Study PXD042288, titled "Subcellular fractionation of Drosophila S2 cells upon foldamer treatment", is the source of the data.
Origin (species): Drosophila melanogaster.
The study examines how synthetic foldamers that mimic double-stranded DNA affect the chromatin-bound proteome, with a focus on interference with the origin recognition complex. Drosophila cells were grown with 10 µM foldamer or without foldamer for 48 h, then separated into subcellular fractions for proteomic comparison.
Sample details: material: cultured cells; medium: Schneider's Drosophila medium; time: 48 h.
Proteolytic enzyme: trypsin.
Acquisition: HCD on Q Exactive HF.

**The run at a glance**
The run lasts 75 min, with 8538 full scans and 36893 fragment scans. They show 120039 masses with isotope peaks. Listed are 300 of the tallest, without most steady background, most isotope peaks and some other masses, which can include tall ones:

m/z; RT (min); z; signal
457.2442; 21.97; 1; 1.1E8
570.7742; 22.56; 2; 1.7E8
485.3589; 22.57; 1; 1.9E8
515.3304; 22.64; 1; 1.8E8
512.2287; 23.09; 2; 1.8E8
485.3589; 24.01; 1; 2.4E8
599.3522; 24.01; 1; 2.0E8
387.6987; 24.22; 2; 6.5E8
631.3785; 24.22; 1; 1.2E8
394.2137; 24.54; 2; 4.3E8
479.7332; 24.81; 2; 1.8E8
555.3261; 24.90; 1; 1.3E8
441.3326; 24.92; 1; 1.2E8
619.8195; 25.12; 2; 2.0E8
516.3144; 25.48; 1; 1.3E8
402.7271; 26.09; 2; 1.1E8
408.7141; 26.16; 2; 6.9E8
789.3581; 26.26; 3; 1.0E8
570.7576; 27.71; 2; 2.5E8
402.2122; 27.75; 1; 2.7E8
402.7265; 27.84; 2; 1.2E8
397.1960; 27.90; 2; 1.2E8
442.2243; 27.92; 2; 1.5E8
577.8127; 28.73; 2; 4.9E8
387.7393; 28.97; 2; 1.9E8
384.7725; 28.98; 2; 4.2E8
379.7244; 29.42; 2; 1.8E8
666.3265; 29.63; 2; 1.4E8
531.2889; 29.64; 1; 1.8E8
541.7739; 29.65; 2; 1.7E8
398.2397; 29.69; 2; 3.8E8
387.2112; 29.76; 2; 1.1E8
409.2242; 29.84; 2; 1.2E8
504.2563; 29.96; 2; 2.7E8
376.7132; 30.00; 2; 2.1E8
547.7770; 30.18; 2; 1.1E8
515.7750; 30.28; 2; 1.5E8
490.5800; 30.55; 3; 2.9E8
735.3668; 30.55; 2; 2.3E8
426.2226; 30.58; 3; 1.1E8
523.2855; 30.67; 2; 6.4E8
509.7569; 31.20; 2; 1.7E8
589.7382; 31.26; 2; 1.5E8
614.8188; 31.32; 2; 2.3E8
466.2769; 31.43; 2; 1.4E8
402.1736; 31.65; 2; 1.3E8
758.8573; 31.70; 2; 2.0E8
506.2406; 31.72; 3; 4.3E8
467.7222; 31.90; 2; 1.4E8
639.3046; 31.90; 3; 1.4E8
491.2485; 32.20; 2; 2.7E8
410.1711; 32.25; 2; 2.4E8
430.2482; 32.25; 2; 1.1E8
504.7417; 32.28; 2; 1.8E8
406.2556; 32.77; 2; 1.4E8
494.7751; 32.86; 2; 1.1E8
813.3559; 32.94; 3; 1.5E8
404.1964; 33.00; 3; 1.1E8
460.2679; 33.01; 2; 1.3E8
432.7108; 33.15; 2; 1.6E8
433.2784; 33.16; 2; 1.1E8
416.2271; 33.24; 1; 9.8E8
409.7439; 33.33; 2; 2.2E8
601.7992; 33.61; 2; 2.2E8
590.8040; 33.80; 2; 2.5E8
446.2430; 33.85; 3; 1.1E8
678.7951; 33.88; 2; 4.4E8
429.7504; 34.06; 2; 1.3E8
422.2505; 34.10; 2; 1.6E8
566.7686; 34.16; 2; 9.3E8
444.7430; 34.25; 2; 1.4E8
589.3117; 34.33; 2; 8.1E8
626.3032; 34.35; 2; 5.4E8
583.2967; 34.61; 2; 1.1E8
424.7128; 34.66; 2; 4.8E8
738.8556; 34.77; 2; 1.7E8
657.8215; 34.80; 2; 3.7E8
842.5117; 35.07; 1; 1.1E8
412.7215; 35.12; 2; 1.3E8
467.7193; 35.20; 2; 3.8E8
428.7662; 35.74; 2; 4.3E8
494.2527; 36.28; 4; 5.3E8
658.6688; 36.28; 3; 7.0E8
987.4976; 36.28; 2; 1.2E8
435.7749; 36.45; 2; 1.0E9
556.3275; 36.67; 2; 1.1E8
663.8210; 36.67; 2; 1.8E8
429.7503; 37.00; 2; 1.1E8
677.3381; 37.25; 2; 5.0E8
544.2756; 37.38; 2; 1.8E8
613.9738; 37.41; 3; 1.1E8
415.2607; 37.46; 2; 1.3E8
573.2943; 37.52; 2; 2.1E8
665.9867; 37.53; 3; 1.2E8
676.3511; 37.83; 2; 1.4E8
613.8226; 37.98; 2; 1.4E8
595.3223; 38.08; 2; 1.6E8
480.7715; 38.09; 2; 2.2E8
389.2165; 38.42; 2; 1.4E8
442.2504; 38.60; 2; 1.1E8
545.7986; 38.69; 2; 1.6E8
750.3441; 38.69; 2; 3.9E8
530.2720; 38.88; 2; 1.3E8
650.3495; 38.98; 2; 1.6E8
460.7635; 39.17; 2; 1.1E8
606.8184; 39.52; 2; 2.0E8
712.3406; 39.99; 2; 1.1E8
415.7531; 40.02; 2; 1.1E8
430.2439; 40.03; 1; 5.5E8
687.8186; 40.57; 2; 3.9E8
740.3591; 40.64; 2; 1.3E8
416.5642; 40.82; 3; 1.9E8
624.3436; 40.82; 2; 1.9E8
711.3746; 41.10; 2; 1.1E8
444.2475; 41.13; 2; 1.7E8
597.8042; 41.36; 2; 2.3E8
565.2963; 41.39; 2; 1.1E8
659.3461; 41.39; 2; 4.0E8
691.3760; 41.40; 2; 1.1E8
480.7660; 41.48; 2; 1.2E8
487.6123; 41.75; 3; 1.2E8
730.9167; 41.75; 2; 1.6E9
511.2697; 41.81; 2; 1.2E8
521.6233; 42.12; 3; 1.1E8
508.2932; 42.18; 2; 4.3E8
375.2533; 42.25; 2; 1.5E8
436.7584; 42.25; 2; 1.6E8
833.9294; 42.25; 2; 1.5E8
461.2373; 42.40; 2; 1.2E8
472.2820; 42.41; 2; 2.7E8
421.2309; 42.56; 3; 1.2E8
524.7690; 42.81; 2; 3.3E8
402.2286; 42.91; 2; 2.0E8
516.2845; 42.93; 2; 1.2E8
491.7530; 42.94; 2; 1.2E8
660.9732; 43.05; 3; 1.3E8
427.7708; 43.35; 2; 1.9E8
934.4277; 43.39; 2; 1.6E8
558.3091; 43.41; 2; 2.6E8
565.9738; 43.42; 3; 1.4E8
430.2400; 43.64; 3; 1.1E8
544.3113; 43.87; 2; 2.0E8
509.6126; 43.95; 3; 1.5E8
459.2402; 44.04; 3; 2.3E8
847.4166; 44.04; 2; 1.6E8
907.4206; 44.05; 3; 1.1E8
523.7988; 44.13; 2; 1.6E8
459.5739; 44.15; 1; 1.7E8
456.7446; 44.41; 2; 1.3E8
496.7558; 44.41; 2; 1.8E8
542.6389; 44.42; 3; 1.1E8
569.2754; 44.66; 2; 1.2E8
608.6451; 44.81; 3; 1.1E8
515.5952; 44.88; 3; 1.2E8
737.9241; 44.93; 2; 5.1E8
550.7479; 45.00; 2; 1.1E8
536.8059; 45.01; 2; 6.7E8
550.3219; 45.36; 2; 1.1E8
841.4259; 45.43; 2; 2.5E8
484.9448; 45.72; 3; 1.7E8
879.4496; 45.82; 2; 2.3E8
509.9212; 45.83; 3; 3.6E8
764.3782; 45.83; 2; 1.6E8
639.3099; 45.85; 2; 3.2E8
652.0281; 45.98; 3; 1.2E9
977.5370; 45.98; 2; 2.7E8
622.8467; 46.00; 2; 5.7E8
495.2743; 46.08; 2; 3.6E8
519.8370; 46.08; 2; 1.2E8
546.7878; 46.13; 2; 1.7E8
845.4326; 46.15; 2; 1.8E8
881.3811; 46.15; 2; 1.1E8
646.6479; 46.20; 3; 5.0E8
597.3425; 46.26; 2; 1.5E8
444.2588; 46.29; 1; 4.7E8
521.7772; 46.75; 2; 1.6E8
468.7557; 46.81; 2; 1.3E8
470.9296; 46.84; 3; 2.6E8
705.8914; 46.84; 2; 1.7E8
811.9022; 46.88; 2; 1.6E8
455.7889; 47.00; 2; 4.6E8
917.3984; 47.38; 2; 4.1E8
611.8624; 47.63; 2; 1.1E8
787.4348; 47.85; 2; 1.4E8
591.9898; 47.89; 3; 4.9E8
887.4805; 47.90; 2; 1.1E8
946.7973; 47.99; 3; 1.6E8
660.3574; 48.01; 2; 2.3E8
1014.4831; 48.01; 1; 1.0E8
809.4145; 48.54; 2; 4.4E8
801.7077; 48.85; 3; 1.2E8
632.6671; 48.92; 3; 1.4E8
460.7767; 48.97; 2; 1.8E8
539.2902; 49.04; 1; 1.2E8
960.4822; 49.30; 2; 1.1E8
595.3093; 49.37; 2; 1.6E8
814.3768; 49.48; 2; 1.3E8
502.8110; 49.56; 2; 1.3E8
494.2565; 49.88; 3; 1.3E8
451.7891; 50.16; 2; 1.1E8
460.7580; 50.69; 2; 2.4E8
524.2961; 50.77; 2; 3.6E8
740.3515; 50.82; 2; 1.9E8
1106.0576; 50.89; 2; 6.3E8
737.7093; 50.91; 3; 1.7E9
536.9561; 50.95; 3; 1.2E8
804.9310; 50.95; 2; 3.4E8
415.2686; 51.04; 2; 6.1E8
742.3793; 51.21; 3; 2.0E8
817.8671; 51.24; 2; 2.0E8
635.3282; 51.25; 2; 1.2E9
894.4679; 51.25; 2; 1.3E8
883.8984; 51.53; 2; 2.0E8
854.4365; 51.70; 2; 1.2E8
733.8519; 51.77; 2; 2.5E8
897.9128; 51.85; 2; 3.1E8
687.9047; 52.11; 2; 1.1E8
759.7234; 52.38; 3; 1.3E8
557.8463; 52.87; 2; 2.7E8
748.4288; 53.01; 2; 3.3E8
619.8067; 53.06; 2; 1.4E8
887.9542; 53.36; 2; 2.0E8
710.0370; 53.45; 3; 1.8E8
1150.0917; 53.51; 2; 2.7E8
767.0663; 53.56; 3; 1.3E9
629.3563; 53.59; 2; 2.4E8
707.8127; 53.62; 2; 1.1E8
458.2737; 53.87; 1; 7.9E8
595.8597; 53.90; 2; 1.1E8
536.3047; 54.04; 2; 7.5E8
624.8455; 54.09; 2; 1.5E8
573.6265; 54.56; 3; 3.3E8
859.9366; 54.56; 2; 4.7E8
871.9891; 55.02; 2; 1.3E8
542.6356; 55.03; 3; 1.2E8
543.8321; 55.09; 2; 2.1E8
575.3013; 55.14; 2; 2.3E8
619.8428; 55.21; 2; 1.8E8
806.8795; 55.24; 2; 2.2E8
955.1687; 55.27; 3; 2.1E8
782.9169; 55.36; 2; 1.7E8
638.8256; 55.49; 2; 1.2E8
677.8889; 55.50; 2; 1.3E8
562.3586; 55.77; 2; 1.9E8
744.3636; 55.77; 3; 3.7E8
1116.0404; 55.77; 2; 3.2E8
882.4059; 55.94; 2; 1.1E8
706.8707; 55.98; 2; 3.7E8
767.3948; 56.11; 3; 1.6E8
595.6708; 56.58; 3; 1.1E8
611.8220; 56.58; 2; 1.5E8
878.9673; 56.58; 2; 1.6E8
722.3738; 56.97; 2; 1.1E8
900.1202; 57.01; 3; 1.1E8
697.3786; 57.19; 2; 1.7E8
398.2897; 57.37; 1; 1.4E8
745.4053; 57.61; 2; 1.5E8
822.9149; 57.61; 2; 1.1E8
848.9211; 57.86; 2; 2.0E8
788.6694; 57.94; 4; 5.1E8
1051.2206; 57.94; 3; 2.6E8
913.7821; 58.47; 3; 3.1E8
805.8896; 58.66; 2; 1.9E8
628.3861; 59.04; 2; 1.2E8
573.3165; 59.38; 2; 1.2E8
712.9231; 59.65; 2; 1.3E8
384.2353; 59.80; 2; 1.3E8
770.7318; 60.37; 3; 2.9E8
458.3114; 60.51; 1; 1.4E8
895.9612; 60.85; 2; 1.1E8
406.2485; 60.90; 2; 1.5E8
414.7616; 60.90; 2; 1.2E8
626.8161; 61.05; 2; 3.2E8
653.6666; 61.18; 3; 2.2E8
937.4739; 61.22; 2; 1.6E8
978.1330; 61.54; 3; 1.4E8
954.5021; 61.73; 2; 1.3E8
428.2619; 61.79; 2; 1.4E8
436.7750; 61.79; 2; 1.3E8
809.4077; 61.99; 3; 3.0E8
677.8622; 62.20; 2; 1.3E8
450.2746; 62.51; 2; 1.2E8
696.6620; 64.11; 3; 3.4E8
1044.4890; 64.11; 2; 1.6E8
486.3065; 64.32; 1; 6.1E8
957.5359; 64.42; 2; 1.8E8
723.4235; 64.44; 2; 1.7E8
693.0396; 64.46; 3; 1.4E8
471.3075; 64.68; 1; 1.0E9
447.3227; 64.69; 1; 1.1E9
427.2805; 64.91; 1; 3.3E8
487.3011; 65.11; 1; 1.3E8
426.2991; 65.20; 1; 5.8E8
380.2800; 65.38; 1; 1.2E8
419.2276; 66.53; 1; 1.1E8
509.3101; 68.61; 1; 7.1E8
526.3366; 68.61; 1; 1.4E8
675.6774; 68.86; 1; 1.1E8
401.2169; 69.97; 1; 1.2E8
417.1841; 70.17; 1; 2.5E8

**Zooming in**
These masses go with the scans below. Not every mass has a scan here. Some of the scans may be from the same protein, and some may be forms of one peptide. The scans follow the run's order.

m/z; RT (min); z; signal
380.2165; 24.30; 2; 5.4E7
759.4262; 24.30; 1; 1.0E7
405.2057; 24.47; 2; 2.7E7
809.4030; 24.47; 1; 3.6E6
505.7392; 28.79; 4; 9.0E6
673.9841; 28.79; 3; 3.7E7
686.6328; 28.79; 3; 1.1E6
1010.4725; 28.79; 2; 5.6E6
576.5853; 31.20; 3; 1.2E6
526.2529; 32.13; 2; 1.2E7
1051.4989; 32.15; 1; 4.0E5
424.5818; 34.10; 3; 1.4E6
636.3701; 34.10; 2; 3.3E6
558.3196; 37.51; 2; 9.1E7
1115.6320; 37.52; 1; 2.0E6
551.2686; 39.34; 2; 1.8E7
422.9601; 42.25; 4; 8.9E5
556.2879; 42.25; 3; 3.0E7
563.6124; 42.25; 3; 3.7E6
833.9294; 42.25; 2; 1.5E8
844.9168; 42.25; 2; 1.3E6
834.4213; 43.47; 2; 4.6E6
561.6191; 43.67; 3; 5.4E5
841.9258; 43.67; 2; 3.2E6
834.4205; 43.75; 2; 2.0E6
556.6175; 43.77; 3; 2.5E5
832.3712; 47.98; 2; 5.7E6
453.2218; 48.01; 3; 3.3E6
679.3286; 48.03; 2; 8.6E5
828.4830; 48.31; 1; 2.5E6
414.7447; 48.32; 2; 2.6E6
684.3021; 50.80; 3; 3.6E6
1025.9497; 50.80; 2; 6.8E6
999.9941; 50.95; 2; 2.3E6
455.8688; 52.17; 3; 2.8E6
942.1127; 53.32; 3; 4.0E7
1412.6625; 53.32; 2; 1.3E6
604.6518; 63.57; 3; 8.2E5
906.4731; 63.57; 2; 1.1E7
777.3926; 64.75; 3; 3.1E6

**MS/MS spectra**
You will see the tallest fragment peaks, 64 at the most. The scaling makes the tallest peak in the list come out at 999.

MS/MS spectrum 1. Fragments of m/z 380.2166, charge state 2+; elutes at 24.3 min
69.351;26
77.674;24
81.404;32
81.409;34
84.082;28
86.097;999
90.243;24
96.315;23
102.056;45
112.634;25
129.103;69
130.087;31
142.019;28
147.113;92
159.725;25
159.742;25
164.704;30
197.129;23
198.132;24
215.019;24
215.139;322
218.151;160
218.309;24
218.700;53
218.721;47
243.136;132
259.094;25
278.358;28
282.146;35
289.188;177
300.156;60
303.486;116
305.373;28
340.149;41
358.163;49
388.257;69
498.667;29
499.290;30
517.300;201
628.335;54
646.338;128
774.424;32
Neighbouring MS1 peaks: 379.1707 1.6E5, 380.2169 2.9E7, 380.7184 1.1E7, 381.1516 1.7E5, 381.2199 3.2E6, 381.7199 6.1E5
Best candidate: LEEVAAK
Match probability: 0.99
Peak labels:
y1	147.113
y2	218.151
y3	289.188
y4	388.257
y5	517.300
y6	646.338
b2	243.136
y1-18	129.103
y1-17	130.087
y5-18	499.290
y6-18	628.335
a2	215.139
internal EE	259.094
internal EVA-18	282.146
internal EVA	300.156
internal EEV-18	340.149
internal EEV	358.163
imm(K-17)	84.082
imm(L/I)	86.097
imm(E)	102.056

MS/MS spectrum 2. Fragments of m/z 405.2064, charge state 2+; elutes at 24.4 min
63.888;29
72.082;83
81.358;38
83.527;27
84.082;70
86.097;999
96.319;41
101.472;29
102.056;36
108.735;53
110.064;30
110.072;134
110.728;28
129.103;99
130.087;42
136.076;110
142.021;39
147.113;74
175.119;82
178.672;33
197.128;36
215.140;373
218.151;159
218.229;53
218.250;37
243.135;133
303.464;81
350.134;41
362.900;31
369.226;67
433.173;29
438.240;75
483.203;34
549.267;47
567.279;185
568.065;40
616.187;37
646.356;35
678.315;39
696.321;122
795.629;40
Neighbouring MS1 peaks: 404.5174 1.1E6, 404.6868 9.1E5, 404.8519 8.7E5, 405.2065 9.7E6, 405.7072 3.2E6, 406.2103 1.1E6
Best candidate: LEEGYAK
Match probability: 0.99
Peak labels:
y1	147.113
y2	218.151
y4	438.240
y5	567.279
y6	696.321
b2	243.135
y1-18	129.103
y1-17	130.087
y5-18	549.267
y6-18	678.315
a2	215.140
internal EGY	350.134
imm(K-17)	84.082
imm(L/I)	86.097
imm(E)	102.056
imm(Y)	136.076

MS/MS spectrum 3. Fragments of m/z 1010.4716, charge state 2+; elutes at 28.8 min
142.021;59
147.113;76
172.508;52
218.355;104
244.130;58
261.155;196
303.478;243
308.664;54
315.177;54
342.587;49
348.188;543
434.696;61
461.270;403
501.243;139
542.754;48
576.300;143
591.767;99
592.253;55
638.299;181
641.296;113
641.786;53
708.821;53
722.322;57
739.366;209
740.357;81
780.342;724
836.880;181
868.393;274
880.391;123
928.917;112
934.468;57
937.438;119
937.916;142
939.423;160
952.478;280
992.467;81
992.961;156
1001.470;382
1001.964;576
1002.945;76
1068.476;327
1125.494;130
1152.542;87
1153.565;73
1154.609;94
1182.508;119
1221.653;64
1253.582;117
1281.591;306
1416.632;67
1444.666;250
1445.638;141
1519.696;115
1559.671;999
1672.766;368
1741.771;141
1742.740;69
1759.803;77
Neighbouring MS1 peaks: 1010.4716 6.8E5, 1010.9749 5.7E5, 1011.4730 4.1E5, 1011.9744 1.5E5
Best candidate: GTRGEHTEAEGGVYDISNK
Match probability: 0.99
Peak labels:
y1	147.113
y2	261.155
y3	348.188
y4	461.270
y5	576.300
y6	739.366
y9	952.478
y11	1152.542
y14	1519.696
b3	315.177
b5	501.243
b6	638.299
b8	868.393
b9	939.423
b10	1068.476
b11	1125.494
b12	1182.508
b12^2+	591.767
b13	1281.591
b13^2+	641.296
b14	1444.666
b15	1559.671
b15^2+	780.342
b16	1672.766
b16^2+	836.880
b17	1759.803
b17^2+	880.391
b18^2+	937.438
y2-17	244.130
y9-18	934.468
b7-17	722.322
b17-18	1741.771
b17-17	1742.740
b18-17^2+	928.917
a13	1253.582
prec-18^2+	1001.470
prec-17^2+	1001.964

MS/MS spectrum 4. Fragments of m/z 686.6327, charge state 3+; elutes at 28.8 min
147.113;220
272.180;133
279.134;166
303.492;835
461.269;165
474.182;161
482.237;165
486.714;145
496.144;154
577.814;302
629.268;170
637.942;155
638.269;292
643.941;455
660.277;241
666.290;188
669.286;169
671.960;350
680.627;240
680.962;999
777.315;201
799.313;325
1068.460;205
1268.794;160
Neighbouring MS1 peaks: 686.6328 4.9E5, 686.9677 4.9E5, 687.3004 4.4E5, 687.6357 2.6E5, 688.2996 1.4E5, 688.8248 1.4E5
Best candidate: GTRGEHTEAEGGVYDISNK + a calcium ion in place of two protons (+37.947 Da) (site open)
Match probability: 0.40
Competing matches: something else (prob. 0.60)
Peak labels:
y1	147.113
y4	461.269
y6	777.315
y12^2+	660.277
b10	1068.460
b15^2+	799.313
y9-18^2+	486.714
prec-18^3+	680.627
prec-17^3+	680.962

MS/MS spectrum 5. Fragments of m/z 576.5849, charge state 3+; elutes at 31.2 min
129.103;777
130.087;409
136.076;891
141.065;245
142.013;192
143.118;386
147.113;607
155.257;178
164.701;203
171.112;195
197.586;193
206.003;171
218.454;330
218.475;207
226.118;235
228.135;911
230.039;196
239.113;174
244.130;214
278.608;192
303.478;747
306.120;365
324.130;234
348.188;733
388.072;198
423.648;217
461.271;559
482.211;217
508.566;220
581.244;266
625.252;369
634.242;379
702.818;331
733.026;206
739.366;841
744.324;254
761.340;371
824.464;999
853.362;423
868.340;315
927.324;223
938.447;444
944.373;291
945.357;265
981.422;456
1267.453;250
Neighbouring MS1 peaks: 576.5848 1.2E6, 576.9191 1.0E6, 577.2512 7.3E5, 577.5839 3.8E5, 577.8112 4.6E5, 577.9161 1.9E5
Best candidate: GEHTEAEGGVYDISNK with a sodium ion in place of a proton (+21.982 Da); the site is not settled
Match probability: 0.40
Competing matches: something else (prob. 0.60)
Peak labels:
y1	147.113
y3	348.188
y4	461.271
y6	761.340
y13^2+	702.818
b3	324.130
b6	625.252
b9	868.340
b12^2+	634.242
y1-18	129.103
y1-17	130.087
y2-17	244.130
y5-17	581.244
y6-17	744.324
b3-18	306.120
imm(Y)	136.076

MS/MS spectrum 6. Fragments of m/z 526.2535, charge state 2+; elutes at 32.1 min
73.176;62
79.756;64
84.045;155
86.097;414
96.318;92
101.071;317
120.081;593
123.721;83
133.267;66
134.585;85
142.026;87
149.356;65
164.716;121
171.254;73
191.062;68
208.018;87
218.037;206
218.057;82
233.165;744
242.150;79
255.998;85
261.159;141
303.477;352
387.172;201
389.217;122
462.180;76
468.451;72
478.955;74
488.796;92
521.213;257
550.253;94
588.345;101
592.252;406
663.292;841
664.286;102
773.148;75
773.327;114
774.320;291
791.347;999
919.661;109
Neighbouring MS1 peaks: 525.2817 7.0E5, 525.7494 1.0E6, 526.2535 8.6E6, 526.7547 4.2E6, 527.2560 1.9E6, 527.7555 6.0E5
Best candidate: FLQAANAC[+58.0055]R
Match probability: 0.90
Peak labels:
y4	521.213
y5	592.252
y6	663.292
y7	791.347
b2	261.159
b3	389.217
y7-17	774.320
a2	233.165
internal LQ	242.150
imm(Q-17)	84.045
imm(L/I)	86.097
imm(Q)	101.071
imm(F)	120.081

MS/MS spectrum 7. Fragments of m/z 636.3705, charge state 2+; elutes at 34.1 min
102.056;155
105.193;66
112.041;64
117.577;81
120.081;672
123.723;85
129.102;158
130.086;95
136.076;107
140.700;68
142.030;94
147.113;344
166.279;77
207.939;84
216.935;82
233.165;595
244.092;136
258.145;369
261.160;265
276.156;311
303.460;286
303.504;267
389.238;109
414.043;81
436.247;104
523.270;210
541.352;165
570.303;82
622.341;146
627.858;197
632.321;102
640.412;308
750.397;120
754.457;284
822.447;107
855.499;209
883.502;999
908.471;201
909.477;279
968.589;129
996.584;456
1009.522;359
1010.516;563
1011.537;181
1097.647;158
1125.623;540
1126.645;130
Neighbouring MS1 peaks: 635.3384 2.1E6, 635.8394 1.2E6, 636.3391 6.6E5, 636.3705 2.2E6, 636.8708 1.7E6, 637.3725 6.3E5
Best candidate: RLVTAVNEIEK
Match probability: 0.99
Peak labels:
y1	147.113
y2	276.156
y3	389.238
y5	632.321
b5	541.352
b6	640.412
b7	754.457
b8	883.502
b9	996.584
b10	1125.623
y1-18	129.102
y1-17	130.086
y2-18	258.145
a8	855.499
a9	968.589
prec-17^2+	627.858
internal NE	244.092
imm(E)	102.056
Probable co-eluting peptide: FLTSAQVSTTSK [z=2] - b2 261.160, y5 523.270, y6 622.341, y7 750.397, y9 908.471, y10 1009.522

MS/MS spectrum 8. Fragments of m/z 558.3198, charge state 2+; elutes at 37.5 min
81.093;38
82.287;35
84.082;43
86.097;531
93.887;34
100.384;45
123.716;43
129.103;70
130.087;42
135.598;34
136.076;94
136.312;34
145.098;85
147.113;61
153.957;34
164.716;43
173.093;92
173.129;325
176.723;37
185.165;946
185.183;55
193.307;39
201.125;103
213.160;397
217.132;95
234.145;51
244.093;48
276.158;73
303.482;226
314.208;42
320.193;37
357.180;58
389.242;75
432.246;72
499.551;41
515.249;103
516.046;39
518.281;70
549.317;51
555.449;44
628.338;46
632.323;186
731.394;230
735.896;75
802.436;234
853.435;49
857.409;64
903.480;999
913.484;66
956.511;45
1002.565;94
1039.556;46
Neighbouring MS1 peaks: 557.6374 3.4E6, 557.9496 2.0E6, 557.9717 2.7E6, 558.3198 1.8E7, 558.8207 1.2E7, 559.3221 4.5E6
Relative to scan 7, the neutral mass is about 156.10 Da lighter. Recurring here: that scan's y1, y2, y3 and y5.
Best candidate: LVTAVNEIEK
Match probability: 0.99
Peak labels:
y1	147.113
y2	276.158
y3	389.242
y4	518.281
y5	632.323
y6	731.394
y7	802.436
y8	903.480
y9	1002.565
b2	213.160
b3	314.208
y1-18	129.103
y1-17	130.087
a2	185.165
prec-18^2+	549.317
internal TA-28	145.098
internal TA	173.093
internal VT-28	173.129
internal VT	201.125
internal NE	244.093
internal NEI	357.180
imm(K-17)	84.082
imm(L/I)	86.097

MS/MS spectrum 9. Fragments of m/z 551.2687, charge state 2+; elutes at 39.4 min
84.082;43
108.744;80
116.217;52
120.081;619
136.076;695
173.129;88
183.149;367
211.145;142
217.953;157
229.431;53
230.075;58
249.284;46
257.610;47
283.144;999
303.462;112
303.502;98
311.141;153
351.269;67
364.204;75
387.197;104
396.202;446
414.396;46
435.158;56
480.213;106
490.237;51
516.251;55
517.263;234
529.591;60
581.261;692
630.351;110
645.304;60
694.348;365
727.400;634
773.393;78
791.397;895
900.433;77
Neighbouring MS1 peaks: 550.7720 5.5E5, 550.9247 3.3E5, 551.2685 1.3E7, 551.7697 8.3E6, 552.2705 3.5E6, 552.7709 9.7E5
Best candidate: FYPLTGM[Oxidation]EK
Match probability: 0.99
Peak labels:
y4	480.213
y5	581.261
y6	694.348
y7	791.397
y7^2+	396.202
b2	311.141
y5-64	517.263
y6-64	630.351
y7-64	727.400
y7-18	773.393
y7-64^2+	364.204
y7-18^2+	387.197
a2	283.144
internal PL-28	183.149
internal PL	211.145
internal TGM[Oxidation]E	435.158
internal PLTGM[Oxidation]	516.251
imm(K-17)	84.082
imm(F)	120.081
imm(Y)	136.076

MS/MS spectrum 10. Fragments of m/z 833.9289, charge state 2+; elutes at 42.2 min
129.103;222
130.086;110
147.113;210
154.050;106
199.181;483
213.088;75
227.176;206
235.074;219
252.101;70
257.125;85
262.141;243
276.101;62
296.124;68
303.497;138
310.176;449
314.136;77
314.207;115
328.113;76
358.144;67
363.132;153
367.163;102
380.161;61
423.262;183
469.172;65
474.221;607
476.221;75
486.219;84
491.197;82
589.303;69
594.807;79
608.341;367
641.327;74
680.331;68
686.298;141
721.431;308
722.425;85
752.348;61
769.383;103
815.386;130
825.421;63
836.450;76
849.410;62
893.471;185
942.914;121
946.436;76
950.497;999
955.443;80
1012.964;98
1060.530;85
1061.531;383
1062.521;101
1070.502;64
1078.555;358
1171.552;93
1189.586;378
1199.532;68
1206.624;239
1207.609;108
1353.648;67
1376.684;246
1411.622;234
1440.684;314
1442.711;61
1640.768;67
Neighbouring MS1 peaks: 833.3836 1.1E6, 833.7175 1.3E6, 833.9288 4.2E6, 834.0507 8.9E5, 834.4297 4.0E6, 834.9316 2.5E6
Best candidate: IISM[Oxidation]QQGGDLGQIYK
Match probability: 0.99
Peak labels:
y1	147.113
y2	310.176
y3	423.262
y5	608.341
y6	721.431
y7	836.450
y8	893.471
y9	950.497
y10	1078.555
y11	1206.624
y12	1353.648
y13	1440.684
b2	227.176
b3	314.207
b5	589.303
b9	946.436
y1-18	129.103
y1-17	130.086
y10-17	1061.531
y11-17	1189.586
y11-18^2+	594.807
y13-64	1376.684
a2	199.181
prec-17^2+	825.421
internal SM[Oxidation]	235.074
internal QQ	257.125
internal M[Oxidation]Q	276.101
internal SM[Oxidation]Q	363.132
internal ISM[Oxidation]Q	476.221
internal SM[Oxidation]QQ	491.197

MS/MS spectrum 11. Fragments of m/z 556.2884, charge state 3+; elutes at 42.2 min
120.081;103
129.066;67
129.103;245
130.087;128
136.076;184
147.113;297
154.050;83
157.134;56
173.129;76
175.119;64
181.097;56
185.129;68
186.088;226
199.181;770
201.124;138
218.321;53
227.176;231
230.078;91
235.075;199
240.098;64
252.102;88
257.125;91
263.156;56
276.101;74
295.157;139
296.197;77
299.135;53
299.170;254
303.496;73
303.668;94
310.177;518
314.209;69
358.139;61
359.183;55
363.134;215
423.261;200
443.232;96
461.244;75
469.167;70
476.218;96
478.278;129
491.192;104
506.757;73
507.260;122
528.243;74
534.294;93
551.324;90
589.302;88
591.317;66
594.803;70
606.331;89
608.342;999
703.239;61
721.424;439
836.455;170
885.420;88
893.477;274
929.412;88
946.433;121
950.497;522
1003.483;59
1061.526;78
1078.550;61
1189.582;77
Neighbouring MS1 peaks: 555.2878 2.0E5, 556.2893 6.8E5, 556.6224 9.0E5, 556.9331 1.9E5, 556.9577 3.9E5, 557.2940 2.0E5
The same neutral mass as scan 10, in a different charge state and at about the same time. The peaks in common include scan 10's y2, y3, y5, y6, y7, y8, y9 and y10.
Best candidate: IISM[Oxidation]QQGGDLGQIYK
Match probability: 0.99
Peak labels:
y1	147.113
y2	310.177
y3	423.261
y4	551.324
y5	608.342
y6	721.424
y7	836.455
y8	893.477
y9	950.497
y10	1078.550
b2	227.176
b3	314.209
b4	461.244
b5	589.302
b9	946.433
y1-18	129.103
y1-17	130.087
y4-17	534.294
y5-17	591.317
y10-17	1061.526
y11-17	1189.582
y11-18^2+	594.803
b3-18	296.197
b4-18	443.232
b9-17	929.412
a2	199.181
internal IS-28	173.129
internal QG	186.088
internal IS	201.124
internal GGD	230.078
internal SM[Oxidation]	235.075
internal QQ	257.125
internal M[Oxidation]Q	276.101
internal LGQ	299.170
internal QGGD	358.139
internal SM[Oxidation]Q	363.134
internal ISM[Oxidation]Q	476.218
internal SM[Oxidation]QQ	491.192
imm(Y)	136.076

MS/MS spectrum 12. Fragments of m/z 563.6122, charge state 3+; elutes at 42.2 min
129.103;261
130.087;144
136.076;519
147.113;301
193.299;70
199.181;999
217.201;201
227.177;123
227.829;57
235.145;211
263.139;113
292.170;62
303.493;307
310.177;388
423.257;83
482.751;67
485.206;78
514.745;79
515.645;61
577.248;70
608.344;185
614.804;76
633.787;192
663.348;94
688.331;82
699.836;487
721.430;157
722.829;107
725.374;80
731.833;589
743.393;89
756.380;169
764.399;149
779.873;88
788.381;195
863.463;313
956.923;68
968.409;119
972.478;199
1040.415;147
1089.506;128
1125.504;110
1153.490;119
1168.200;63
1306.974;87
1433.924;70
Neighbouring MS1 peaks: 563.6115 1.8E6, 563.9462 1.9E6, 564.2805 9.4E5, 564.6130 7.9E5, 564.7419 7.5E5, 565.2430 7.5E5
Against scan 11, the neutral mass is about 21.97 Da heavier. The peaks in common include that scan's b2, y1, y2, y3, y5 and y6. Moved by the same mass: scan 11's b9 to 968.409, y9 to 972.478.
Best candidate: IISM[Oxidation]QQGGDLGQIYK with a sodium ion in place of a proton (+21.982 Da); the site is not settled
Match probability: 0.90
Peak labels:
y1	147.113
y2	310.177
y3	423.257
y5	608.344
y6	721.430
y9	972.478
y11^2+	614.804
y12^2+	688.331
y13^2+	731.833
y14^2+	788.381
b2	227.177
b9	968.409
y1-18	129.103
y1-17	130.087
y2-18	292.170
y13-64^2+	699.836
y13-18^2+	722.829
y14-17^2+	779.873
b7-18	756.380
a2	199.181
imm(Y)	136.076

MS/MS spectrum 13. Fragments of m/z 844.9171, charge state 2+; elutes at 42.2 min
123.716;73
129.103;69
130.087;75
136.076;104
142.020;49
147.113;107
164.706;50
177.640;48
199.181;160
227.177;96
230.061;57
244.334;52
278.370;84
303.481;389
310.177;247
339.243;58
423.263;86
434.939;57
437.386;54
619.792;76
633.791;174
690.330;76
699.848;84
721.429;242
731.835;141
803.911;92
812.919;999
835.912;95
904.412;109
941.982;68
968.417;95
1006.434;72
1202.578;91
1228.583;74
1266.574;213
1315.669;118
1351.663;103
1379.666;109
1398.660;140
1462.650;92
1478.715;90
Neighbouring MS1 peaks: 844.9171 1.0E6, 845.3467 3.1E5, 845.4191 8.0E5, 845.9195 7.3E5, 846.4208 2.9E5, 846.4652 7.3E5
Best candidate: IISM[Oxidation]QQGGDLGQIYK plus a sodium ion in place of a proton (+21.982 Da), site not determined
Match probability: 0.40
Competing matches: something else (prob. 0.60)
Peak labels:
y1	147.113
y2	310.177
y3	423.263
y6	721.429
y11	1228.583
y13	1462.650
y13^2+	731.835
b2	227.177
b9	968.417
b12	1266.574
b13	1379.666
y1-18	129.103
y1-17	130.087
y13-64	1398.660
b9-64	904.412
b12-64	1202.578
b13-64	1315.669
a2	199.181
a13	1351.663
prec-64^2+	812.919
prec-18^2+	835.912
imm(Y)	136.076

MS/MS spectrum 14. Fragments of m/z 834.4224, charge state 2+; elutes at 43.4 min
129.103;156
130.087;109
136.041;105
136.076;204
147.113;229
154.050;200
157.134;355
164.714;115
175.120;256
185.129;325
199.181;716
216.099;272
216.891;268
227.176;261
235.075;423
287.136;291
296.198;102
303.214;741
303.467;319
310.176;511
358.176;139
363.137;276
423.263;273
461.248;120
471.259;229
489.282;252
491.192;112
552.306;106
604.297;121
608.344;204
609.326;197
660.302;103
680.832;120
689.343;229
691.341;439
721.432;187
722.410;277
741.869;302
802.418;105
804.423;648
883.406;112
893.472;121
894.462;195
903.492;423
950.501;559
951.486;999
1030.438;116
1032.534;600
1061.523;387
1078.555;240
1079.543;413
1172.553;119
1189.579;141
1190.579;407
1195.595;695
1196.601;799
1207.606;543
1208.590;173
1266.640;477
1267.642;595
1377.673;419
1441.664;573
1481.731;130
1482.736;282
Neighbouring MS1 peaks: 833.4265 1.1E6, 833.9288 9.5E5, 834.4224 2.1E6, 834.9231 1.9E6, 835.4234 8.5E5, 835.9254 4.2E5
Relative to scan 11, this peptide measures about 0.99 Da heavier. Recurring here: scan 11's b2, b4, y1, y2 and y3. Moved by the same mass: scan 11's y4 to 552.306, y5 to 609.326, y6 to 722.410, y8 to 894.462, y9 to 951.486.
Best candidate: IISM[Oxidation]QQGGDLGQ[Deamidated]IYK
Match probability: 0.90
Peak labels:
y1	147.113
y2	310.176
y3	423.263
y4	552.306
y5	609.326
y6	722.410
y8	894.462
y9	951.486
y10	1079.543
y11	1207.606
y11^2+	604.297
y13	1441.664
b2	227.176
b4	461.248
y1-18	129.103
y1-17	130.087
y10-18	1061.523
y11-18	1189.579
y11-17	1190.579
y13-64	1377.673
b3-18	296.198
a2	199.181
prec-64^2+	802.418
internal SM[Oxidation]Q	363.137
internal SM[Oxidation]QQ	491.192
imm(Y)	136.076

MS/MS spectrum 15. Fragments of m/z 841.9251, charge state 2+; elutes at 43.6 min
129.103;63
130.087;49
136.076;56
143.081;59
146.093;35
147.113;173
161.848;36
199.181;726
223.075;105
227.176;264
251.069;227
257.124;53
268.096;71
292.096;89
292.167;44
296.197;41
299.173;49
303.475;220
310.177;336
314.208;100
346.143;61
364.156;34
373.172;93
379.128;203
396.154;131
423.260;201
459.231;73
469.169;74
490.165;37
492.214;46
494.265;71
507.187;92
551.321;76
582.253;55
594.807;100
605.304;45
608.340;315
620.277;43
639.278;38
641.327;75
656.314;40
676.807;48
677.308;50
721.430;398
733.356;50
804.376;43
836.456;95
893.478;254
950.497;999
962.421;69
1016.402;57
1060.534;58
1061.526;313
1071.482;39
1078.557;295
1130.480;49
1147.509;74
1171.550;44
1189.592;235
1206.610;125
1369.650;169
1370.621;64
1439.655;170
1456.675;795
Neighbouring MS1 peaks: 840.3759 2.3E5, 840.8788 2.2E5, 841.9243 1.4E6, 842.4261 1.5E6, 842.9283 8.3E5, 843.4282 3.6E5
Relative to scan 11, the neutral mass is about 15.99 Da heavier. Shared peaks include scan 11's y3, y4, y5, y6, y7, y8, y9 and y10. Shifted by that mass: that scan's b5 to 605.304, b9 to 962.421.
Best candidate: IISM[Dioxidation]QQGGDLGQIYK
Match probability: 0.90
Peak labels:
y1	147.113
y2	310.177
y3	423.260
y4	551.321
y5	608.340
y6	721.430
y7	836.456
y8	893.478
y9	950.497
y10	1078.557
y11	1206.610
y12	1369.650
y13	1456.675
b2	227.176
b3	314.208
b5	605.304
b6	733.356
b9	962.421
y1-18	129.103
y1-17	130.087
y2-18	292.167
y10-18	1060.534
y10-17	1061.526
y11-17	1189.592
y11-18^2+	594.807
y12-17^2+	676.807
y13-17	1439.655
b3-18	296.197
b4-18	459.231
a2	199.181
internal SM[Dioxidation]-28	223.075
internal SM[Dioxidation]	251.069
internal QQ	257.124
internal M[Dioxidation]Q	292.096
internal LGQ	299.173
internal ISM[Dioxidation]-18	346.143
internal ISM[Dioxidation]	364.156
internal SM[Dioxidation]Q	379.128
internal ISM[Dioxidation]Q	492.214
internal SM[Dioxidation]QQ	507.187
imm(Y)	136.076
y12-17^2+ isotope	677.308

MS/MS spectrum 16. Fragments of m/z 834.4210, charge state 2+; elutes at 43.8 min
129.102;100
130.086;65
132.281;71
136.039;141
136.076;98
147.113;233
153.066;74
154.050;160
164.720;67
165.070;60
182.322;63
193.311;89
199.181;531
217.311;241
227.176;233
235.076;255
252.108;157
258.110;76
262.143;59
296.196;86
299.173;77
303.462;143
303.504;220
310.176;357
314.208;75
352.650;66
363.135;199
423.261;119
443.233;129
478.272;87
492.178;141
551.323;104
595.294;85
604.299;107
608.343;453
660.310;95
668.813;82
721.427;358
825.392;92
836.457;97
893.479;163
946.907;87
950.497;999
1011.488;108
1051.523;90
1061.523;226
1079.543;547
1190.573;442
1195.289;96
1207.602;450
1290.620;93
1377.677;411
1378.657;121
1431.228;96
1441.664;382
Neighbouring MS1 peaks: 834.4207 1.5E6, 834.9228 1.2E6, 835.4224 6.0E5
Same precursor as scan 14 and at about the same time. A modification may sit on another residue here, which would move the fragments between the two sites. Recurring here: that scan's b2, y1, y2, y3, y10, y11, y11^2+ and y13.
Best candidate: IISM[Oxidation]QQ[Deamidated]GGDLGQIYK
Match probability: 0.99
Peak labels:
y1	147.113
y2	310.176
y3	423.261
y4	551.323
y5	608.343
y6	721.427
y7	836.457
y8	893.479
y9	950.497
y10	1079.543
y11	1207.602
y11^2+	604.299
y13	1441.664
b2	227.176
b3	314.208
y1-18	129.102
y1-17	130.086
y10-18	1061.523
y11-17	1190.573
y11-18^2+	595.294
y12-18^2+	668.813
y13-64	1377.677
b3-18	296.196
b4-18	443.233
a2	199.181
internal SM[Oxidation]	235.076
internal QQ[Deamidated]	258.110
internal LGQ	299.173
internal SM[Oxidation]Q	363.135
internal SM[Oxidation]QQ[Deamidated]	492.178
imm(Y)	136.076

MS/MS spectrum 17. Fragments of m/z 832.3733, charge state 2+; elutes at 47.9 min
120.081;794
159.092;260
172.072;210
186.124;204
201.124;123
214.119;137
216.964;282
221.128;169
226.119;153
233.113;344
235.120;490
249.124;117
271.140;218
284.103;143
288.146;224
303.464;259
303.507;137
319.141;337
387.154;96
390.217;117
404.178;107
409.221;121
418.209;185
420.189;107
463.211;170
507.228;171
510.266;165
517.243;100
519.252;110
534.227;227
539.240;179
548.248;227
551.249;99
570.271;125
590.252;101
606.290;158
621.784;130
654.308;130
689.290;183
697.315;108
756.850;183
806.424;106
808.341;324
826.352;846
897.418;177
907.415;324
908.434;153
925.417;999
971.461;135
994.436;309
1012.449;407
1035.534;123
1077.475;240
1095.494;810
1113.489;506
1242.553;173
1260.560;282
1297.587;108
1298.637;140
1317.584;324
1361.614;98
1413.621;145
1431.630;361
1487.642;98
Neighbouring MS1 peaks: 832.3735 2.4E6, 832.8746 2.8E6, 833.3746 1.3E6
Best candidate: HPASNFGDVSTFGNVD
Match probability: 0.99
Peak labels:
y2	233.113
y4	404.178
y5	551.249
b2	235.120
b5	507.228
b6	654.308
b8	826.352
b9	925.417
b9^2+	463.211
b10	1012.449
b11	1113.489
b12	1260.560
b13	1317.584
b14	1431.630
y4-17	387.154
y5-17	534.227
b3-18	288.146
b8-18	808.341
b9-18	907.415
b10-18	994.436
b11-18	1095.494
b11-18^2+	548.248
b12-18	1242.553
b12-18^2+	621.784
b14-18	1413.621
b15-18^2+	756.850
a9	897.418
internal GN	172.072
internal NV-28	186.124
internal NV	214.119
internal TF-28	221.128
internal TF	249.124
internal GNV	271.140
internal NFG	319.141
internal FGNV	418.209
internal ASNF	420.189
internal PASNF	517.243
imm(F)	120.081

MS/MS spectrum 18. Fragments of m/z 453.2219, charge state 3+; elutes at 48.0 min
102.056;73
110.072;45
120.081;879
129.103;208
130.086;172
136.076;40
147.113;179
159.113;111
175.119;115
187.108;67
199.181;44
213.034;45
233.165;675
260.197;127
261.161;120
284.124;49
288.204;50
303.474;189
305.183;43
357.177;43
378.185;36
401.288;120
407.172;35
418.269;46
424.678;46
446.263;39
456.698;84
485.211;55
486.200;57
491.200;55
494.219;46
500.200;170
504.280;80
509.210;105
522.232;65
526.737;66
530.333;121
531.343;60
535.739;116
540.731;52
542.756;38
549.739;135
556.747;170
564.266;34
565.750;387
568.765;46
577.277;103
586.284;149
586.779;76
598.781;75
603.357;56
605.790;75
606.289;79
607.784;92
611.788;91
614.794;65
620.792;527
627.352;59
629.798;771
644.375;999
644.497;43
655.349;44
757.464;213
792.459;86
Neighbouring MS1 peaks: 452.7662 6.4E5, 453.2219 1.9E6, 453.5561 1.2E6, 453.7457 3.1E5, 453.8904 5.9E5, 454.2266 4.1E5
Best candidate: VSSTLSGLEGELK with a calcium ion in place of two protons (+37.947 Da); the site is not settled
Match probability: 0.90
Peak labels:
y1	147.113
y2	260.197
y4	446.263
y11^2+	586.284
y12^2+	629.798
b2	187.108
y1-18	129.103
y1-17	130.086
y11-18^2+	577.277
y12-18^2+	620.792
b4-18	357.177
a2	159.113
imm(E)	102.056

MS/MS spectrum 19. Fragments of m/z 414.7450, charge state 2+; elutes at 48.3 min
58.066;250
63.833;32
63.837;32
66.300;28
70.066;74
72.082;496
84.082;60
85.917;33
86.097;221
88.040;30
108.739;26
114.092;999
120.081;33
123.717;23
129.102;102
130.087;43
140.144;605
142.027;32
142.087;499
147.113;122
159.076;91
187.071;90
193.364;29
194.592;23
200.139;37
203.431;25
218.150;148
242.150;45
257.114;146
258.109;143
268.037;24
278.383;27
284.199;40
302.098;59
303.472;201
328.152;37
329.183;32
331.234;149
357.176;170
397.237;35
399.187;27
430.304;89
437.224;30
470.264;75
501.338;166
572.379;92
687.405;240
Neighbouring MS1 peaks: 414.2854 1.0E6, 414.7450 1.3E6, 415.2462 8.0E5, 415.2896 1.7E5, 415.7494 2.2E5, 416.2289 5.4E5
Best candidate: [Acetyl]-VDAAVLAK
Match probability: 0.99
Peak labels:
y1	147.113
y2	218.150
y3	331.234
y4	430.304
y5	501.338
y6	572.379
y7	687.405
b1	142.087
b2	257.114
b3	328.152
b4	399.187
y1-18	129.102
y1-17	130.087
y2-18	200.139
a1	114.092
internal DA-28	159.076
internal DA	187.071
internal AAV	242.150
internal DAA	258.109
internal AVL	284.199
internal DAAV	357.176
imm(V)	72.082
imm(K-17)	84.082
imm(L/I)	86.097
imm(D)	88.040

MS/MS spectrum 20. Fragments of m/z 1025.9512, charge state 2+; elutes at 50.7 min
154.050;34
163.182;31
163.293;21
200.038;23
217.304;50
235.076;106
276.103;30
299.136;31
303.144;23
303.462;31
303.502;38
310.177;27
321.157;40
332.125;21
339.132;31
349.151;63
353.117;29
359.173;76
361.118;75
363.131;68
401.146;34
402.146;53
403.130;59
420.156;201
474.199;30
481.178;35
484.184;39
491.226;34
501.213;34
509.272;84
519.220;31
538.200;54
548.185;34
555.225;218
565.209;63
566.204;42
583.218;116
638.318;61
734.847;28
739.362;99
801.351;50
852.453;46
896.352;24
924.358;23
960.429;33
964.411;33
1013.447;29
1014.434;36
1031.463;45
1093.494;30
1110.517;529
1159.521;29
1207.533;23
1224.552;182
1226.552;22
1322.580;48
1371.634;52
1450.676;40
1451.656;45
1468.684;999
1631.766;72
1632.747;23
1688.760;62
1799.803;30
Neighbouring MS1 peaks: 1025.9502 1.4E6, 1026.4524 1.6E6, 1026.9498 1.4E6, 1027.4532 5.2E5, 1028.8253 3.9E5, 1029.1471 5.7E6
Best candidate: SM[+15.9949]QGYPFNPC[+58.0055]LTEAQYK
Match probability: 0.90
Peak labels:
y2	310.177
y4	509.272
y5	638.318
y6	739.362
y7	852.453
y8	1013.447
y9	1110.517
y10	1224.552
y11	1371.634
y12	1468.684
y12^2+	734.847
y13	1631.766
y14	1688.760
b2	235.076
b3	363.131
b4	420.156
b5	583.218
y9-17	1093.494
y10-17	1207.533
y12-18	1450.676
y12-17	1451.656
y15-17	1799.803
b3-64	299.136
b4-18	402.146
b4-17	403.130
b5-64	519.220
b5-18	565.209
b8-17	924.358
a5	555.225
internal M[+15.9949]Q	276.103
internal QGY	349.151
internal PFN	359.173

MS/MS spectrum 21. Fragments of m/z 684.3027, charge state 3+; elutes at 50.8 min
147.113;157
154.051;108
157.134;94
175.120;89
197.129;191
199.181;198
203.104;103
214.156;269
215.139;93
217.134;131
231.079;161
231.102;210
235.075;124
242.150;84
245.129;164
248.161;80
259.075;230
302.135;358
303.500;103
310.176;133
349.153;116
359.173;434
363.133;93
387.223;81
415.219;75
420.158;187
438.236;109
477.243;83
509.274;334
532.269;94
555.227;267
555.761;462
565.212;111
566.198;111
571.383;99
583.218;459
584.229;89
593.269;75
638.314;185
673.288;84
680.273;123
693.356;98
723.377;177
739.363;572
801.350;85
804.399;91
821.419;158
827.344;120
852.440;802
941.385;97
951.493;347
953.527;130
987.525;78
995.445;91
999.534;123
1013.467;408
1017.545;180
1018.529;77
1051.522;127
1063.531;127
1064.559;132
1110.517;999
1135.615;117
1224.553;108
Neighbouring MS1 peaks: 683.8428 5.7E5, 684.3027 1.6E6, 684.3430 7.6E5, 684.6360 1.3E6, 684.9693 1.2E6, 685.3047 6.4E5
The same neutral mass as scan 20, in a different charge state and at about the same time. Recurring here: scan 20's y2, y4, y5, y6, y7, y8, y9 and y10.
Best candidate: SM[+15.9949]QGYPFNPC[+58.0055]LTEAQYK
Match probability: 0.90
Peak labels:
y1	147.113
y2	310.176
y3	438.236
y4	509.274
y5	638.314
y6	739.363
y7	852.440
y8	1013.467
y9	1110.517
y9^2+	555.761
y10	1224.553
b2	235.075
b3	363.133
b4	420.158
b5	583.218
b6	680.273
b7	827.344
b8	941.385
y8-18	995.445
b5-18	565.212
b5-17	566.198
a5	555.227
internal LT-18	197.129
internal LT	215.139
internal PF-28	217.134
internal PC[+58.0055]-28	231.079
internal PF	245.129
internal PC[+58.0055]	259.075
internal QGY	349.153
internal PFN	359.173
internal PC[+58.0055]LTEA	673.288
Probable co-eluting peptide: TEAIVEFVASGSR [z=2] - y1 175.120, b3 302.135, b4 415.219, y5 477.243, y7 723.377, y9 951.493, y11 1135.615

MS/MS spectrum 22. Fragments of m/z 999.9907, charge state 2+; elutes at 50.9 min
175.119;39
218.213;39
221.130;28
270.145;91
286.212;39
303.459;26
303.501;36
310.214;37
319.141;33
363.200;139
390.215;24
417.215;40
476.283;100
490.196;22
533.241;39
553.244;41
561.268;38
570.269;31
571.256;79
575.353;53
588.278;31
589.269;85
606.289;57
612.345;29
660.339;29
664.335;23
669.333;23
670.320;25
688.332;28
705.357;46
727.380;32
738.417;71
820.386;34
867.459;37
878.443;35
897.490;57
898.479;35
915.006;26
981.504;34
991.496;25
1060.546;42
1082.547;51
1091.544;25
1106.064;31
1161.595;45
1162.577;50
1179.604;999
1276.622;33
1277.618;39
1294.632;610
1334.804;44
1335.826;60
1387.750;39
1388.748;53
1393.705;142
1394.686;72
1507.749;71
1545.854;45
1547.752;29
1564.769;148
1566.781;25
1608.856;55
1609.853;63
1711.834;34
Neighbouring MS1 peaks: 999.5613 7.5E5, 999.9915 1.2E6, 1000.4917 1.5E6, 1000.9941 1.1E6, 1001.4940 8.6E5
Best candidate: VSTFGNVDPTNEYVISTR
Match probability: 0.99
Peak labels:
y1	175.119
y3	363.200
y4	476.283
y5	575.353
y6	738.417
y7	867.459
y8	981.504
y9	1082.547
y10	1179.604
y11	1294.632
y12	1393.705
y13	1507.749
y14	1564.769
y15	1711.834
b6	606.289
b7	705.357
b8	820.386
y10-18	1161.595
y10-17	1162.577
y11-18	1276.622
y14-17	1547.752
b3-18	270.145
b4-18	417.215
b6-18	588.278
b6-17	589.269
b7-17	688.332
internal FGN	319.141
y11-18 isotope	1277.618

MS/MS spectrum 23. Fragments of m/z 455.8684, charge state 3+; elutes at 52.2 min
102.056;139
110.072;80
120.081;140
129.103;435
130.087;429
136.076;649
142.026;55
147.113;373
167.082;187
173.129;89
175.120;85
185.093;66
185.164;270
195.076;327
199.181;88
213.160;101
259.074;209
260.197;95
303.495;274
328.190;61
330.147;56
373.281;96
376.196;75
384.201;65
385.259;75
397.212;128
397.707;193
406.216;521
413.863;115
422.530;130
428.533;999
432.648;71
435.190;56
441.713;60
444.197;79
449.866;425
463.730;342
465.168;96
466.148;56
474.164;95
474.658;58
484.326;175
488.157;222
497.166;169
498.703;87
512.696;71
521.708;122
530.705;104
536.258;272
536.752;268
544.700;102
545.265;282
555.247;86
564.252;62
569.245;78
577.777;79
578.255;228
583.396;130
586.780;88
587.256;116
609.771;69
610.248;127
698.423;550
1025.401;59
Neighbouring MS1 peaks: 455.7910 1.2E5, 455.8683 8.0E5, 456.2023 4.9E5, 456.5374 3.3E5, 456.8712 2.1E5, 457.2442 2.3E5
Best candidate: EM[Oxidation]YDGITELIK + a calcium ion in place of two protons (+37.947 Da) (site open)
Match probability: 0.90
Peak labels:
y1	147.113
y2	260.197
y3	373.281
y7^2+	406.216
y8^2+	463.730
y9^2+	545.265
y1-18	129.103
y1-17	130.087
y7-18^2+	397.212
y7-17^2+	397.707
y9-18^2+	536.258
y9-17^2+	536.752
y10-18^2+	609.771
b2-18	259.074
a1	102.056
prec-18^3+	449.866
imm(Y)	136.076

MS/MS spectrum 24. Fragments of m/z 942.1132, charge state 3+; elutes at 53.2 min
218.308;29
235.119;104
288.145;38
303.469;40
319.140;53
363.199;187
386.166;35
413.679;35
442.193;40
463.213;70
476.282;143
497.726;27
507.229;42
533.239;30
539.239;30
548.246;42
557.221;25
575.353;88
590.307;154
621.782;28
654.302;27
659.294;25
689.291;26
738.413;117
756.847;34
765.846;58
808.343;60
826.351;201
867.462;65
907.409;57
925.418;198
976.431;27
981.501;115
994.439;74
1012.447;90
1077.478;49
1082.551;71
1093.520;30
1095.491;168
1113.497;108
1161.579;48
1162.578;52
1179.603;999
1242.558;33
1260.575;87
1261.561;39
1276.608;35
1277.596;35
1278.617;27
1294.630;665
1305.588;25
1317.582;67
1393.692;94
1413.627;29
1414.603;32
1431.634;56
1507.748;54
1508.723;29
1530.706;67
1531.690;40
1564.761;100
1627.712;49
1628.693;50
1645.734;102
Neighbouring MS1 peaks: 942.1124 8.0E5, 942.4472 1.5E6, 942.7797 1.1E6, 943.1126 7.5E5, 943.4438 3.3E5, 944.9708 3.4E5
Compared with scan 22, the neutral mass is about 825.35 Da heavier. Recurring here: scan 22's y7, y8, y9, y10, y11, y12, y13 and y14. Shifted by that mass: scan 22's b6 to 1431.634 (b14 here), b7 to 1530.706 (b15 here), b8 to 1645.734 (b16 here).
Best candidate: HPASNFGDVSTFGNVDPTNEYVISTR
Match probability: 0.99
Peak labels:
y3	363.199
y4	476.282
y5	575.353
y6	738.413
y7	867.462
y8	981.501
y9	1082.551
y10	1179.603
y10^2+	590.307
y11	1294.630
y12	1393.692
y13	1507.748
y14	1564.761
b2	235.119
b5	507.229
b6	654.302
b8	826.351
b8^2+	413.679
b9	925.418
b9^2+	463.213
b10	1012.447
b11	1113.497
b12	1260.575
b13	1317.582
b13^2+	659.294
b14	1431.634
b15	1530.706
b15^2+	765.846
b16	1645.734
y10-18	1161.579
y10-17	1162.578
y11-18	1276.608
y11-17	1277.596
b3-18	288.145
b6-17^2+	319.140
b8-18	808.343
b9-18	907.409
b10-18	994.439
b10-18^2+	497.726
b11-18	1095.491
b11-18^2+	548.246
b12-18	1242.558
b12-18^2+	621.782
b14-18	1413.627
b14-17	1414.603
b15-18^2+	756.847
b16-18	1627.712
b16-17	1628.693
internal GNVD	386.166
internal PTNE	442.193

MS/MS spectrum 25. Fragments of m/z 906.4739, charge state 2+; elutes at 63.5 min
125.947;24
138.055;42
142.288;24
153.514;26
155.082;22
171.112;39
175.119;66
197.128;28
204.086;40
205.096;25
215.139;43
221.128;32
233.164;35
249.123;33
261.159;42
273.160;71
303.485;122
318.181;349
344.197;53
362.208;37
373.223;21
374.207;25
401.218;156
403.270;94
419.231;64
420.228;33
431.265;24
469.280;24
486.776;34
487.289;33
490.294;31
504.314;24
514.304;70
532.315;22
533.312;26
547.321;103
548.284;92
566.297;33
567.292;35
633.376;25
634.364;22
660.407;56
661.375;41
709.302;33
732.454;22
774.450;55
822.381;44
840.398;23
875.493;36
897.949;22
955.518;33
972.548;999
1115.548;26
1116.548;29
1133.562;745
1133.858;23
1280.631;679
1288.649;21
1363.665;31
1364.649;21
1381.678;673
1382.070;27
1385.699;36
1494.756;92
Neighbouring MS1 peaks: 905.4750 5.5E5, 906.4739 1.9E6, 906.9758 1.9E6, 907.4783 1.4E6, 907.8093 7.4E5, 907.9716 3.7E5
Best candidate: LGFLTFC[+58.0055]PTNLGTTIR
Match probability: 0.90
Peak labels:
y1	175.119
y4	490.294
y5	547.321
y6	660.407
y7	774.450
y8	875.493
y9	972.548
y9^2+	486.776
y10	1133.562
y10^2+	567.292
y11	1280.631
y12	1381.678
y13	1494.756
b2	171.112
b3	318.181
b4	431.265
b5	532.315
b7	840.398
y9-17	955.518
y10-18	1115.548
y10-17	1116.548
y12-18	1363.665
y12-17	1364.649
b5-18	514.304
b6-18	661.375
b7-18	822.381
a4	403.270
prec-17^2+	897.949
internal LT-18	197.128
internal GF	205.096
internal LT	215.139
internal TF-28	221.128
internal FL-28	233.164
internal TF	249.123
internal FL	261.159
internal FLT-18	344.197
internal FLT	362.208
internal GFLT	419.231

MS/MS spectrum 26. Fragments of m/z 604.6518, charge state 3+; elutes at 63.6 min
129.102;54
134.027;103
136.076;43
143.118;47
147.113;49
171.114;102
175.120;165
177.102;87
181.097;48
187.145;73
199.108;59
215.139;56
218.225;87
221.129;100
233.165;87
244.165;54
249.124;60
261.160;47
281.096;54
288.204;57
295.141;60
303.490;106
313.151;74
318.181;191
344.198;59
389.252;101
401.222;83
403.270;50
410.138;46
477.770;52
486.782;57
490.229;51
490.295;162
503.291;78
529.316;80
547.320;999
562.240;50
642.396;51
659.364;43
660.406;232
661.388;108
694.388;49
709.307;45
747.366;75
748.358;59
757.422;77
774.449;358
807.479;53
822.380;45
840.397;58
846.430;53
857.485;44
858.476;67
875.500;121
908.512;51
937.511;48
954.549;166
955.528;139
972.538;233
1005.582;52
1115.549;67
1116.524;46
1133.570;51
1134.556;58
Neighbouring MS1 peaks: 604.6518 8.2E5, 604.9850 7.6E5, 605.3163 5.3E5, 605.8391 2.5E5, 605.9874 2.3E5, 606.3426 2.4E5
Same neutral mass as scan 25, in a different charge state and at about the same time. Recurring here: that scan's y4, y5, y6, y7, y8, y9, y9^2+ and y10.
Best candidate: LGFLTFC[+58.0055]PTNLGTTIR
Match probability: 0.90
Peak labels:
y1	175.120
y2	288.204
y3	389.252
y4	490.295
y5	547.320
y6	660.406
y7	774.449
y8	875.500
y9	972.538
y9^2+	486.782
y10	1133.570
b2	171.114
b3	318.181
b7	840.397
y5-18	529.316
y6-18	642.396
y7-17	757.422
y8-18	857.485
y8-17	858.476
y9-18	954.549
y9-17	955.528
y9-18^2+	477.770
y10-18	1115.549
y10-17	1116.524
b7-18	822.380
a2	143.118
internal PT-18	181.097
internal LT-28	187.145
internal PT	199.108
internal LT	215.139
internal TF-28	221.129
internal FL-28	233.165
internal TF	249.124
internal FL	261.160
internal PTN-18	295.141
internal PTN	313.151
internal TFC[+58.0055]	410.138

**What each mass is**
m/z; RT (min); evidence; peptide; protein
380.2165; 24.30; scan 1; LEEVAAK; Argk1
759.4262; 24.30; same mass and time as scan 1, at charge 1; LEEVAAK; Argk1
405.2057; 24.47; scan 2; LEEGYAK; Argk1
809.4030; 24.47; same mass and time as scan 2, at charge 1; LEEGYAK; Argk1
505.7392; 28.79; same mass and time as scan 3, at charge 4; GTRGEHTEAEGGVYDISNK; Argk1
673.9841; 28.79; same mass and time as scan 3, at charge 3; GTRGEHTEAEGGVYDISNK; Argk1
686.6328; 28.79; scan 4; GTRGEHTEAEGGVYDISNK with a calcium ion in place of two protons (+37.947 Da); the site is not settled (only a guess); Argk1, if the peptide is right
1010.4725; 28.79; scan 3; GTRGEHTEAEGGVYDISNK; Argk1
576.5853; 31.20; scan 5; GEHTEAEGGVYDISNK with a sodium ion in place of a proton (+21.982 Da) (unlocalised) (only a guess); Argk1, if the peptide is right
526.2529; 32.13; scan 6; FLQAANAC[+58.0055]R; Argk1
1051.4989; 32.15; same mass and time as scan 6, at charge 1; FLQAANAC[+58.0055]R; Argk1
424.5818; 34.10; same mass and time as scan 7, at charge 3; RLVTAVNEIEK; Argk1
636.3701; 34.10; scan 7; RLVTAVNEIEK; Argk1
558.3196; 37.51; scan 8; LVTAVNEIEK; Argk1
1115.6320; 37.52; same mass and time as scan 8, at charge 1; LVTAVNEIEK; Argk1
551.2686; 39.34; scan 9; FYPLTGM[Oxidation]EK; Argk1
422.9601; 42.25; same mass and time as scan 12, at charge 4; IISM[Oxidation]QQGGDLGQIYK plus a sodium ion in place of a proton (+21.982 Da), site not determined; Argk1
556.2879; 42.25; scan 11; IISM[Oxidation]QQGGDLGQIYK; Argk1
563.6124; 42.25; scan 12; IISM[Oxidation]QQGGDLGQIYK, carrying a sodium ion in place of a proton (+21.982 Da) at an undetermined site; Argk1
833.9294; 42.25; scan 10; IISM[Oxidation]QQGGDLGQIYK; Argk1
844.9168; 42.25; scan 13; IISM[Oxidation]QQGGDLGQIYK with a sodium ion in place of a proton (+21.982 Da); the site is not settled (only a guess); Argk1, if the peptide is right
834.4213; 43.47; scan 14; IISM[Oxidation]QQGGDLGQ[Deamidated]IYK; Argk1
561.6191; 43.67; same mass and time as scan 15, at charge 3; IISM[Dioxidation]QQGGDLGQIYK; Argk1
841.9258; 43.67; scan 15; IISM[Dioxidation]QQGGDLGQIYK; Argk1
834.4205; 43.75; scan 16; IISM[Oxidation]QQ[Deamidated]GGDLGQIYK; Argk1
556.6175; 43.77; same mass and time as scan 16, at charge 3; IISM[Oxidation]QQ[Deamidated]GGDLGQIYK; Argk1
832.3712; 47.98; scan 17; HPASNFGDVSTFGNVD; Argk1
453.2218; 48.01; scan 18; VSSTLSGLEGELK + a calcium ion in place of two protons (+37.947 Da) (site open); Argk1
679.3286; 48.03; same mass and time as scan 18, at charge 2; VSSTLSGLEGELK plus a calcium ion in place of two protons (+37.947 Da), site not determined; Argk1
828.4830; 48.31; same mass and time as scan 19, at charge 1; [Acetyl]-VDAAVLAK; Argk1
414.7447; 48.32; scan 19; [Acetyl]-VDAAVLAK; Argk1
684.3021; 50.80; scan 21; SM[+15.9949]QGYPFNPC[+58.0055]LTEAQYK; Argk1
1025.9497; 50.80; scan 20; SM[+15.9949]QGYPFNPC[+58.0055]LTEAQYK; Argk1
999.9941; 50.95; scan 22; VSTFGNVDPTNEYVISTR; Argk1
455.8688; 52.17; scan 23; EM[Oxidation]YDGITELIK with a calcium ion in place of two protons (+37.947 Da); the site is not settled; Argk1
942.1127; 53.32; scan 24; HPASNFGDVSTFGNVDPTNEYVISTR; Argk1
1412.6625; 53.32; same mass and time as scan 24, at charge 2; HPASNFGDVSTFGNVDPTNEYVISTR; Argk1
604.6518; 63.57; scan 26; LGFLTFC[+58.0055]PTNLGTTIR; Argk1
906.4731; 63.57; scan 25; LGFLTFC[+58.0055]PTNLGTTIR; Argk1
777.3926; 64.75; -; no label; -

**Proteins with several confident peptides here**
- Scans 1, 2, 3, 6, 7, 8, 9, 10, 11, 12, 14, 15, 16, 17, 18, 19, 20, 21, 22, 23, 24, 25 and 26: 16 peptides of Arginine kinase 1 (Argk1, P48610). These scans cover residues 2-16, 99-124, 130-146, 152-164, 167-175, 194-202, 230-255, 265-280, 297-303, 310-328 and 341-351 of its 356 residues. Scans 4, 5 and 13 may belong here too.